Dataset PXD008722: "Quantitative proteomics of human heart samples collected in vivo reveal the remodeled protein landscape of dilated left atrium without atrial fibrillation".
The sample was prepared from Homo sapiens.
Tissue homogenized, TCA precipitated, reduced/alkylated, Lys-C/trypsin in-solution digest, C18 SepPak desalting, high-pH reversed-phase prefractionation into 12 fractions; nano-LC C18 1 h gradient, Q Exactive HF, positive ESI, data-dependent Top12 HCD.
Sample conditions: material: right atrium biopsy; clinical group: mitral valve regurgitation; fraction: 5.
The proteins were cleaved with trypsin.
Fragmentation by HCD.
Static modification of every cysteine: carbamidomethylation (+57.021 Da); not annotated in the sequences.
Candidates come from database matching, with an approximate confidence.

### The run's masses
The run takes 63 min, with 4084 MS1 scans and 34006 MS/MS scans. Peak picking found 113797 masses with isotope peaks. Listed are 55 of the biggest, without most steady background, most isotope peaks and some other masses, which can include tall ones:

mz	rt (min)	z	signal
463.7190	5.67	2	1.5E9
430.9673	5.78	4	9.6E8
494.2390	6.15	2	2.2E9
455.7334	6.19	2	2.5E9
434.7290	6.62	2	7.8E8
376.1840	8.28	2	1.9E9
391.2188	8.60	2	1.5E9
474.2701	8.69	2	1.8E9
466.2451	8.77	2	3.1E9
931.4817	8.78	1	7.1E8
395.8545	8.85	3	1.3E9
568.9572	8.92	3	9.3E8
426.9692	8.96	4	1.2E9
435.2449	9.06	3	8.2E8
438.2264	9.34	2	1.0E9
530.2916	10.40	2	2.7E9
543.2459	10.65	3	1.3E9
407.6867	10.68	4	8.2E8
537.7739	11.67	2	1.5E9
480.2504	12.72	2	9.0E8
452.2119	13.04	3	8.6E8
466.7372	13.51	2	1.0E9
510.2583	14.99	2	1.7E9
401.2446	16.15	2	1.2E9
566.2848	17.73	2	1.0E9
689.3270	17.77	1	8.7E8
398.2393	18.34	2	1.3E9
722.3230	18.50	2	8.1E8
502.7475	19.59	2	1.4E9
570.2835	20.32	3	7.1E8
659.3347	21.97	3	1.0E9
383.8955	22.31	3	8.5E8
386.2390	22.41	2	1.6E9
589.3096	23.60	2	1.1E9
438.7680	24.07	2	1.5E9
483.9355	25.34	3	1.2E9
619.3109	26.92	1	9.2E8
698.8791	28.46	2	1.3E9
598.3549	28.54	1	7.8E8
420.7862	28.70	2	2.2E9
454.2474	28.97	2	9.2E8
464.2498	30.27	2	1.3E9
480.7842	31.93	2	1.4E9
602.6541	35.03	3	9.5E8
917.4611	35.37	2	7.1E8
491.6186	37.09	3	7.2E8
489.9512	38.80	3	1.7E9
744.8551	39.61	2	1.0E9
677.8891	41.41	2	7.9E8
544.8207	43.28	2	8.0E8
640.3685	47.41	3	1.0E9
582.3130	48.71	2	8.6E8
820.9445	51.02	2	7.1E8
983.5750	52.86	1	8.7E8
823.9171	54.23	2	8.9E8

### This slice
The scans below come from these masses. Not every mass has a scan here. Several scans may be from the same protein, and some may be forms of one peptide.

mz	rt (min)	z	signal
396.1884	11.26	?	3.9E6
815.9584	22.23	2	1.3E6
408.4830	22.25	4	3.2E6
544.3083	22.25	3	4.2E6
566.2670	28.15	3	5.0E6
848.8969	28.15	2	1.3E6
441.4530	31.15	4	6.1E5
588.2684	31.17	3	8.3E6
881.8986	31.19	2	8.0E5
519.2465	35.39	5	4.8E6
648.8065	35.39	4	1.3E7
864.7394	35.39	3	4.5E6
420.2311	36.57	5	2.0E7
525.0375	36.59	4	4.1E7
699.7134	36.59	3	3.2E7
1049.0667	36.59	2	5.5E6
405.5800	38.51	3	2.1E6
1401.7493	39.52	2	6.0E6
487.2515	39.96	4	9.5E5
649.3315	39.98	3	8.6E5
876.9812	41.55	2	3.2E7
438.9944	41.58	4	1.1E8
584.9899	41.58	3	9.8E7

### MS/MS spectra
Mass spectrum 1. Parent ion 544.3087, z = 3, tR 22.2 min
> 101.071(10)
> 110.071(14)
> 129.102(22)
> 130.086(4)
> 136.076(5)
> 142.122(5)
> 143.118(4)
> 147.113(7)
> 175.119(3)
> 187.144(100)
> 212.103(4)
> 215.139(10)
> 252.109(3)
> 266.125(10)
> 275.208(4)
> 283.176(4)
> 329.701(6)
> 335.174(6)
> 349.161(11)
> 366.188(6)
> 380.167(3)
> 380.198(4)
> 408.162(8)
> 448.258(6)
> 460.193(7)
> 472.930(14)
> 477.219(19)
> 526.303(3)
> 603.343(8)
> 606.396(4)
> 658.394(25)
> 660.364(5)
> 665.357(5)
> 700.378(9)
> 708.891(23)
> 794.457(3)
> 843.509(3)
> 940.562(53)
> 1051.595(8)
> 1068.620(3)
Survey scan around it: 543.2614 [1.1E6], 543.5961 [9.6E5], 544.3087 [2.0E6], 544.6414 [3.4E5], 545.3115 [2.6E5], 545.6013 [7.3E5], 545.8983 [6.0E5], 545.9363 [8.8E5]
Assignment: TIPNHQPGKPLLGMK
Est. probability: 99%
Protein: Ubiquinone biosynthesis O-methyltransferase, mitochondrial (COQ3, Q9NZJ6)
Annotated peaks: imm Q = 101.071; imm H = 110.071; y1-H2O = 129.102; y1-NH3 = 130.086; y1 = 147.113; a2 = 187.144; internal PN = 212.103; b2 = 215.139; internal NH = 252.109; internal HQ = 266.125; internal PGK = 283.176; y6^2 = 329.701; y3 = 335.174; internal PNH = 349.161; internal NHQ = 380.167; y4 = 448.258; y13^3 = 472.930; internal PNHQ = 477.219; y10-NH3^2 = 526.303; y11^2 = 603.343; internal PGKPLL = 606.396; y6 = 658.394; y12^2 = 660.364; y13-NH3^2 = 700.378; y13^2 = 708.891; y8 = 843.509; y9 = 940.562; y10-NH3 = 1051.595; y10 = 1068.620

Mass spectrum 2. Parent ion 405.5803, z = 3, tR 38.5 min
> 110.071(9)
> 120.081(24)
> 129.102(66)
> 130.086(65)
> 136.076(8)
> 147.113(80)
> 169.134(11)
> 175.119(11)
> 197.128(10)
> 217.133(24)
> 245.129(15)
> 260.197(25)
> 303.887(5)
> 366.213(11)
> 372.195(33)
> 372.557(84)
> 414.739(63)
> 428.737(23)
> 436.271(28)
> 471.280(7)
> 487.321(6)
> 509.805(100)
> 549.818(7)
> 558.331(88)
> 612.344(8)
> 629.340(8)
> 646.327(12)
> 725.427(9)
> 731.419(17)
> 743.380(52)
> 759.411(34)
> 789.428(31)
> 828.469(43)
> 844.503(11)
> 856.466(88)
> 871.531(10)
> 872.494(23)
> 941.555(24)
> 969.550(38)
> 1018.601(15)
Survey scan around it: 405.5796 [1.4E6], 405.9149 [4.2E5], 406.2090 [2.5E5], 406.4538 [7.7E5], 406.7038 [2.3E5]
Assignment: VPFIRDNLLK
Est. probability: 99%
Protein: Ubiquinone biosynthesis O-methyltransferase, mitochondrial (COQ3, Q9NZJ6)
Annotated peaks: imm F = 120.081; y1-H2O = 129.102; y1-NH3 = 130.086; y1 = 147.113; a2 = 169.134; b2 = 197.128; y2 = 260.197; y9^3 = 372.557; y7^2 = 436.271; y4 = 487.321; y8^2 = 509.805; y9-NH3^2 = 549.818; y9^2 = 558.331; internal PFIRD = 629.340; internal PFIRDN = 743.380; y7 = 871.531; y8 = 1018.601

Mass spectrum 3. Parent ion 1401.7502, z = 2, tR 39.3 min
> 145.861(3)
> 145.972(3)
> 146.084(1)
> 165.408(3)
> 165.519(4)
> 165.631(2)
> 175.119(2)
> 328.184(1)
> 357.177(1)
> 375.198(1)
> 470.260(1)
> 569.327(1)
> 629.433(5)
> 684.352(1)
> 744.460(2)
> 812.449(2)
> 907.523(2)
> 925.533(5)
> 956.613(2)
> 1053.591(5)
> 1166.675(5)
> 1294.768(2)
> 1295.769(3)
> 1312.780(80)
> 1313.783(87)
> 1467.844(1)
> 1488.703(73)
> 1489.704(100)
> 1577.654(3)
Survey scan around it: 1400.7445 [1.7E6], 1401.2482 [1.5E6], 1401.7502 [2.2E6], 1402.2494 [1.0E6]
Assignment: unidentified

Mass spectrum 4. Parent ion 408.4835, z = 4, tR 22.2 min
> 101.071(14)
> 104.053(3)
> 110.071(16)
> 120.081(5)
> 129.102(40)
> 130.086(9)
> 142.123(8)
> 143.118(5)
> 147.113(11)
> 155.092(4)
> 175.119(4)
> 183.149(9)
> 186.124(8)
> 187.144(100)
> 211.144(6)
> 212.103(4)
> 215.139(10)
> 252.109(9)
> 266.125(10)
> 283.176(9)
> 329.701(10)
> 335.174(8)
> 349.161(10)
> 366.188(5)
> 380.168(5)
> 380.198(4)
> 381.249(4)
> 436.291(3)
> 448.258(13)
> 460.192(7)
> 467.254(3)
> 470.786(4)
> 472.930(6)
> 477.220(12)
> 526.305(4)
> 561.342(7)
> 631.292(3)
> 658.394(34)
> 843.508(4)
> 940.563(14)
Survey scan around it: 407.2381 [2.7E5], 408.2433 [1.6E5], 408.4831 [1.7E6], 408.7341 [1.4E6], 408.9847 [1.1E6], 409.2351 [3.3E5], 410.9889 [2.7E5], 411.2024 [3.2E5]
Same neutral mass as scan 1, at another charge and at about the same time. Recurring here: scan 1's y1, y3, y4, y6, y6^2, y8, y9 and y13^3.
Assignment: TIPNHQPGKPLLGMK
Est. probability: 99%
Protein: Ubiquinone biosynthesis O-methyltransferase, mitochondrial (COQ3, Q9NZJ6)
Annotated peaks: imm Q = 101.071; imm M = 104.053; imm H = 110.071; y1-H2O = 129.102; y1-NH3 = 130.086; y1 = 147.113; internal IP-CO = 183.149; internal GK = 186.124; a2 = 187.144; internal IP = 211.144; internal PN = 212.103; b2 = 215.139; internal NH = 252.109; internal HQ = 266.125; internal PGK = 283.176; y6^2 = 329.701; y3 = 335.174; internal PNH = 349.161; internal NHQ = 380.168; internal PLLG = 381.249; y4 = 448.258; y9^2 = 470.786; y13^3 = 472.930; internal PNHQ = 477.220; y10-NH3^2 = 526.305; y5 = 561.342; internal PNHQPG = 631.292; y6 = 658.394; y8 = 843.508; y9 = 940.563

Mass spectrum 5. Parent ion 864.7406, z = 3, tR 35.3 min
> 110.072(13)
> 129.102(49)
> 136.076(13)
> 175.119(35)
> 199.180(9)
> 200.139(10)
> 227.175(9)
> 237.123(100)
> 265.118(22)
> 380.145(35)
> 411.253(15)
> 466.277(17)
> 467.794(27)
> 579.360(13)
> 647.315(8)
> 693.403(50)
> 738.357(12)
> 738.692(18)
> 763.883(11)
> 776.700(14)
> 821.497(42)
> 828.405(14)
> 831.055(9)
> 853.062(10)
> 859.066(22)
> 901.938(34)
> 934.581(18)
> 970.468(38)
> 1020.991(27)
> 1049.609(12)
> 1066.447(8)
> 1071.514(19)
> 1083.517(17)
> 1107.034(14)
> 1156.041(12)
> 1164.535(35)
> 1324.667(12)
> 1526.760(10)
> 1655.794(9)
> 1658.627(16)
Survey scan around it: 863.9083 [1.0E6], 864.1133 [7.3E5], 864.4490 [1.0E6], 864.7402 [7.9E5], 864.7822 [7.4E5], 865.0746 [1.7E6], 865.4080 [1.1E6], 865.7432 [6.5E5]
Assignment: TYDATTHFETTCDDIKNIYKR
Est. probability: 99%
Protein: Rab GDP dissociation inhibitor beta (GDI2, P50395)
Annotated peaks: imm H = 110.072; imm Y = 136.076; y1 = 175.119; a2 = 237.123; b2 = 265.118; b3 = 380.145; y6^2 = 411.253; y3 = 466.277; y7^2 = 467.794; y4 = 579.360; y5 = 693.403; y18^3 = 738.357; y18^3+i = 738.692; y12^2 = 763.883; y19^3 = 776.700; y6 = 821.497; y13^2 = 828.405; y20^3 = 831.055; parent-NH3^3 = 859.066; y14^2 = 901.938; y7 = 934.581; y15^2 = 970.468; y16^2 = 1020.991; y8 = 1049.609; b9 = 1066.447; y17^2 = 1071.514; y18^2 = 1107.034; y19-NH3^2 = 1156.041; y10 = 1324.667; y12 = 1526.760; y13 = 1655.794; b14 = 1658.627

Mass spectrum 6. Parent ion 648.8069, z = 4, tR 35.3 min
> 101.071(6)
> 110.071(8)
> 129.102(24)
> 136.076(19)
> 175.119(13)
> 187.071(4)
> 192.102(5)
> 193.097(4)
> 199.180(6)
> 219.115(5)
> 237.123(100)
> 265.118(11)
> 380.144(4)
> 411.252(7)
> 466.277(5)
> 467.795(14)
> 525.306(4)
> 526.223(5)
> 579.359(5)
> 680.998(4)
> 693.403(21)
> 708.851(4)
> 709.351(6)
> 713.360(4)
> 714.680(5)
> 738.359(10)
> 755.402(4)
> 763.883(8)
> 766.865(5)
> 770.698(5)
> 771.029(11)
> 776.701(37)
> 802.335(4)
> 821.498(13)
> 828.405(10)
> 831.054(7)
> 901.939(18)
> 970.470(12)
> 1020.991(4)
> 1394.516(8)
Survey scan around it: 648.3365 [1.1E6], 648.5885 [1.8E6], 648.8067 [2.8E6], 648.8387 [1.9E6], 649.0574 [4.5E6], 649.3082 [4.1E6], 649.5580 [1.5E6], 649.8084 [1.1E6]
The same neutral mass as scan 5, in a different charge state and at about the same time. Recurring here: scan 5's y12^2, y13^2, y14^2, y15^2, y16^2, y18^3, y19^3 and y20^3.
Assignment: TYDATTHFETTCDDIKNIYKR
Est. probability: 99%
Protein: Rab GDP dissociation inhibitor beta (GDI2, P50395)
Annotated peaks: imm H = 110.071; imm Y = 136.076; y1 = 175.119; internal DA = 187.071; a2 = 237.123; b2 = 265.118; b3 = 380.144; y6^2 = 411.252; y3 = 466.277; y7^2 = 467.795; y8^2 = 525.306; y4 = 579.359; y16^3 = 680.998; y5 = 693.403; y11^2 = 713.360; y17^3 = 714.680; y18^3 = 738.359; y12^2 = 763.883; y19^3 = 776.701; y6 = 821.498; y13^2 = 828.405; y20^3 = 831.054; y14^2 = 901.939; y15^2 = 970.470; y16^2 = 1020.991

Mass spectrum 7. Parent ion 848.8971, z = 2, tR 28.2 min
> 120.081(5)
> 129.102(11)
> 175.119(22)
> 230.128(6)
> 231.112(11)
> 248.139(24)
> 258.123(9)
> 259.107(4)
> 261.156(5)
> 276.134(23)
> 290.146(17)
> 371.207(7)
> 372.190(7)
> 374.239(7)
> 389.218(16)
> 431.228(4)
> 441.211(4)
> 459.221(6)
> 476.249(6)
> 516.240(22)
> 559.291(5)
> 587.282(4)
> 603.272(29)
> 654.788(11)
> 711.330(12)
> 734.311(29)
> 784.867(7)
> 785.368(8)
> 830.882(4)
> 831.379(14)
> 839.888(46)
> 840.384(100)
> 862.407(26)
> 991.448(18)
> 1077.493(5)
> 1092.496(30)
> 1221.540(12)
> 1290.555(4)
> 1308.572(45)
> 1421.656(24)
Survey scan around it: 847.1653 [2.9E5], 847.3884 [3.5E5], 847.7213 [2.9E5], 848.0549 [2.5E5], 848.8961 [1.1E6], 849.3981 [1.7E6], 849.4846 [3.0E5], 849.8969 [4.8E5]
Assignment: QFLSETEKMSPEDR
Est. probability: 99%
Protein: Ubiquitin carboxyl-terminal hydrolase isozyme L1 (UCHL1, P09936)
Annotated peaks: imm F = 120.081; y1 = 175.119; a2 = 248.139; b2-H2O = 258.123; b2-NH3 = 259.107; b2 = 276.134; y2 = 290.146; b3-H2O = 371.207; b3-NH3 = 372.190; b3 = 389.218; b4-NH3 = 459.221; b4 = 476.249; y4 = 516.240; b5-H2O = 587.282; y5 = 603.272; y11^2 = 654.788; y12^2 = 711.330; y6 = 734.311; y13^2 = 784.867; y13^2+i = 785.368; parent-H2O^2 = 839.888; parent-NH3^2 = 840.384; y7 = 862.407; y8 = 991.448; b9-NH3 = 1077.493; y9 = 1092.496; y10 = 1221.540; y11-H2O = 1290.555; y11 = 1308.572; y12 = 1421.656

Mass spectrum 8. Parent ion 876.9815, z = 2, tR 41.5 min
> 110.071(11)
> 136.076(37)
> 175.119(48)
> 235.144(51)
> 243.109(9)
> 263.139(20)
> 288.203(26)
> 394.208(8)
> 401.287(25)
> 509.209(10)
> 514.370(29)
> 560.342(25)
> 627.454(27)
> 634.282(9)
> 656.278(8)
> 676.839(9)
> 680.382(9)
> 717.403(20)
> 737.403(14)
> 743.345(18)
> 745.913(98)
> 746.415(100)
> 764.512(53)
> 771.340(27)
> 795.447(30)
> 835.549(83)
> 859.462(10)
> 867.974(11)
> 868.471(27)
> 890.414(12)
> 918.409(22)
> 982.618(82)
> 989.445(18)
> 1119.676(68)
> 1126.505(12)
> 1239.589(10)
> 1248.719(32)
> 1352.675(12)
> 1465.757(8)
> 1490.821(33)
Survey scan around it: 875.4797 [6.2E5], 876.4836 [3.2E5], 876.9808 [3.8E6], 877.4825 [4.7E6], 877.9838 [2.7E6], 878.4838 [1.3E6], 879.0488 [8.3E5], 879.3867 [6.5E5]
Assignment: YVGGQEHFAHLLILR
Est. probability: 99%
Protein: Alpha-1-acid glycoprotein 1 (ORM1, P02763)
Annotated peaks: imm H = 110.071; imm Y = 136.076; y1 = 175.119; a2 = 235.144; internal GGQ = 243.109; b2 = 263.139; y2 = 288.203; y3 = 401.287; y4 = 514.370; y9^2 = 560.342; y5 = 627.454; b6 = 634.282; b12^2 = 676.839; y11-NH3^2 = 680.382; y12^2 = 717.403; y13-NH3^2 = 737.403; a7 = 743.345; y13^2 = 745.913; y13^2+i = 746.415; y6 = 764.512; b7 = 771.340; y14^2 = 795.447; y7 = 835.549; parent-H2O^2 = 867.974; parent-NH3^2 = 868.471; a8 = 890.414; b8 = 918.409; y8 = 982.618; b9 = 989.445; y9 = 1119.676; b10 = 1126.505; b11 = 1239.589; y10 = 1248.719; b12 = 1352.675; b13 = 1465.757; y13 = 1490.821

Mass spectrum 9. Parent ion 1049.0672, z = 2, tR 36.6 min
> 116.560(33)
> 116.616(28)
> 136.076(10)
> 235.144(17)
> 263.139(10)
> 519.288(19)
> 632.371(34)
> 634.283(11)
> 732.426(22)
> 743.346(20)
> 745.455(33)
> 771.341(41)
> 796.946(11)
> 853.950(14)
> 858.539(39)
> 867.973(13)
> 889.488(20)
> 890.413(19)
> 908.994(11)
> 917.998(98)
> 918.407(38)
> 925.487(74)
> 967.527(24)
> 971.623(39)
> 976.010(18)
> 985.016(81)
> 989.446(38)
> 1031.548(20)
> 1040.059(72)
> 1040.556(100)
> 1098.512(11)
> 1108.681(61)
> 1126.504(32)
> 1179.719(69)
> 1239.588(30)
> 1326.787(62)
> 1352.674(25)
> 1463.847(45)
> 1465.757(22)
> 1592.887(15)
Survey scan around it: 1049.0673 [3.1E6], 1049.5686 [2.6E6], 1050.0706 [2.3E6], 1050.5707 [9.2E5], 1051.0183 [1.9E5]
Against scan 8, the neutral mass is about 344.17 Da heavier. The peaks in common include that scan's b6, b7, b8, b9, b10, b11, b12 and b13. Moved by the same mass: scan 8's y1 to 519.288 (y4 here), y2 to 632.371 (y5 here), y3 to 745.455 (y6 here), y4 to 858.539 (y7 here), y5 to 971.623 (y8 here).
Assignment: YVGGQEHFAHLLILRDTK
Est. probability: 99%
Protein: Alpha-1-acid glycoprotein 1 (ORM1, P02763)
Annotated peaks: imm Y = 136.076; a2 = 235.144; b2 = 263.139; y4 = 519.288; y5 = 632.371; b6 = 634.283; y12^2 = 732.426; a7 = 743.346; y6 = 745.455; b7 = 771.341; y13^2 = 796.946; y7 = 858.539; b15^2 = 867.973; y15^2 = 889.488; a8 = 890.413; y16-H2O^2 = 908.994; y16^2 = 917.998; b8 = 918.407; b16^2 = 925.487; y17^2 = 967.527; y8 = 971.623; b17^2 = 976.010; b9 = 989.446; parent-H2O^2 = 1040.059; parent-NH3^2 = 1040.556; a10 = 1098.512; y9 = 1108.681; b10 = 1126.504; y10 = 1179.719; b11 = 1239.588; y11 = 1326.787; b12 = 1352.674; y12 = 1463.847; b13 = 1465.757; y13 = 1592.887

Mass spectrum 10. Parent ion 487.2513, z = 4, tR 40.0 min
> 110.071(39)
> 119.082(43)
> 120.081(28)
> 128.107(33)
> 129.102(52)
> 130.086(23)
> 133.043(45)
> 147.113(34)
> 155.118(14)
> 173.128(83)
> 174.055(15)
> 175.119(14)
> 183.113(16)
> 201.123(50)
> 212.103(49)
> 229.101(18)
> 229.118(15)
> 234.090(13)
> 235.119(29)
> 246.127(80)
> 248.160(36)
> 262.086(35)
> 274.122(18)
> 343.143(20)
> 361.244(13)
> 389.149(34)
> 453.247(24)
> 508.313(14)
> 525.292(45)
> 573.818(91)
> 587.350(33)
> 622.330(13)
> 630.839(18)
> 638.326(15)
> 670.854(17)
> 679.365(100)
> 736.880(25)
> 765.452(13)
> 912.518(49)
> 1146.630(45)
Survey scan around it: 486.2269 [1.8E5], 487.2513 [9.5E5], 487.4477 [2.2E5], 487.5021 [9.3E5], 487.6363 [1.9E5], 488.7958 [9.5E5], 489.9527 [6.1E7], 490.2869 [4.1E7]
Assignment: VTCLDPNPHFEKFLTK
Est. probability: 99%
Protein: Thiol S-methyltransferase TMT1B (TMT1B, Q6UX53)
Annotated peaks: imm H = 110.071; imm F = 120.081; y1-H2O = 129.102; y1-NH3 = 130.086; imm C(cam) = 133.043; y1 = 147.113; a2 = 173.128; b2-H2O = 183.113; b2 = 201.123; internal PN = 212.103; internal LD = 229.118; internal TC-CO = 234.090; internal PH = 235.119; internal CL-CO = 246.127; y2 = 248.160; internal TC = 262.086; internal CL = 274.122; b3-H2O = 343.143; y3 = 361.244; internal CLD = 389.149; y11^3 = 453.247; y4 = 508.313; y8^2 = 525.292; y9^2 = 573.818; y10-NH3^2 = 622.330; y10^2 = 630.839; y11-NH3^2 = 670.854; y11^2 = 679.365; y12^2 = 736.880; y6 = 765.452; y7 = 912.518; y9 = 1146.630

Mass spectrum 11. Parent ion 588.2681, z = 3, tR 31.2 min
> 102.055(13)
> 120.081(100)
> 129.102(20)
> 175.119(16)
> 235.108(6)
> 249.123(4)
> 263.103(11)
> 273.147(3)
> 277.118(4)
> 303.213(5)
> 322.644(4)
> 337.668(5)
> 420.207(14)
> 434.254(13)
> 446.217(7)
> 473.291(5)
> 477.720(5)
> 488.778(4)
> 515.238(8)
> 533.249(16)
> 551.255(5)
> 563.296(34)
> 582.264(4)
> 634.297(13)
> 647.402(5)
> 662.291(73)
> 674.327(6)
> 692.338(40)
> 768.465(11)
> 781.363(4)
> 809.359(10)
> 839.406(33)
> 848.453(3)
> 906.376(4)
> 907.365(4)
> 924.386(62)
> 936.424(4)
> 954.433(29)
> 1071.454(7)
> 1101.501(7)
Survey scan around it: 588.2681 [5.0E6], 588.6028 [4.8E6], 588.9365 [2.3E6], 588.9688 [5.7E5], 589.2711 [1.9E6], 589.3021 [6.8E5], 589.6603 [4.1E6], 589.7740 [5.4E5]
Assignment: RMTGSEFDFEEMKR
Est. probability: 99%
Protein: Rab GDP dissociation inhibitor beta (GDI2, P50395)
Annotated peaks: imm E = 102.055; imm F = 120.081; y1 = 175.119; internal FD-CO = 235.108; internal EF-CO = 249.123; internal FD = 263.103; y4-H2O^2 = 273.147; internal EF = 277.118; y2 = 303.213; b6-H2O^2 = 322.644; y5-H2O^2 = 337.668; y6^2 = 420.207; y3 = 434.254; b4 = 446.217; y7^2 = 477.720; b5-H2O = 515.238; b5 = 533.249; y8^2 = 551.255; y4 = 563.296; parent-H2O^3 = 582.264; a6 = 634.297; b6 = 662.291; y5-H2O = 674.327; y5 = 692.338; a7 = 781.363; b7 = 809.359; y6 = 839.406; b8-H2O = 906.376; b8-NH3 = 907.365; b8 = 924.386; y7-H2O = 936.424; y7 = 954.433; b9 = 1071.454; y8 = 1101.501

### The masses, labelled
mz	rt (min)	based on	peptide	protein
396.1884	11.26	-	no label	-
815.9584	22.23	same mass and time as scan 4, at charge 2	TIPNHQPGKPLLGMK	COQ3
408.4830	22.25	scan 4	TIPNHQPGKPLLGMK	COQ3
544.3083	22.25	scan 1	TIPNHQPGKPLLGMK	COQ3
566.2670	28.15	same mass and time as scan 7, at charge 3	QFLSETEKMSPEDR	UCHL1
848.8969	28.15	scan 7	QFLSETEKMSPEDR	UCHL1
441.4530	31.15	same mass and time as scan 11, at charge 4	RMTGSEFDFEEMKR	GDI2
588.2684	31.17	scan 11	RMTGSEFDFEEMKR	GDI2
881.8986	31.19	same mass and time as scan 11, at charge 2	RMTGSEFDFEEMKR	GDI2
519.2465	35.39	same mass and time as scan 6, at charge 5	TYDATTHFETTCDDIKNIYKR	GDI2
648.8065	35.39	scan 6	TYDATTHFETTCDDIKNIYKR	GDI2
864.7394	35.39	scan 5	TYDATTHFETTCDDIKNIYKR	GDI2
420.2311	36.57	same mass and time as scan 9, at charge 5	YVGGQEHFAHLLILRDTK	ORM1
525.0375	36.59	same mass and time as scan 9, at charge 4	YVGGQEHFAHLLILRDTK	ORM1
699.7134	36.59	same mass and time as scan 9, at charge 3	YVGGQEHFAHLLILRDTK	ORM1
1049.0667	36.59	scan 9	YVGGQEHFAHLLILRDTK	ORM1
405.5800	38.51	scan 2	VPFIRDNLLK	COQ3
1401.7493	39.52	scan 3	no label	-
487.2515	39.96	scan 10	VTCLDPNPHFEKFLTK	TMT1B
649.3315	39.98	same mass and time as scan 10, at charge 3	VTCLDPNPHFEKFLTK	TMT1B
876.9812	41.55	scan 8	YVGGQEHFAHLLILR	ORM1
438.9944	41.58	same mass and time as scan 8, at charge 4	YVGGQEHFAHLLILR	ORM1
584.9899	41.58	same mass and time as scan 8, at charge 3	YVGGQEHFAHLLILR	ORM1

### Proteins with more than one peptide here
- Scans 1, 2 and 4: 2 peptides of Ubiquinone biosynthesis O-methyltransferase, mitochondrial (COQ3, Q9NZJ6). These scans cover residues 125-149 of its 369 residues.
- Scans 5, 6 and 11: 2 peptides of Rab GDP dissociation inhibitor beta (GDI2, P50395). These scans cover residues 403-436 of its 445 residues.
- Scans 8 and 9: 2 peptides of Alpha-1-acid glycoprotein 1 (ORM1, P02763). These scans cover residues 109-126 of its 201 residues.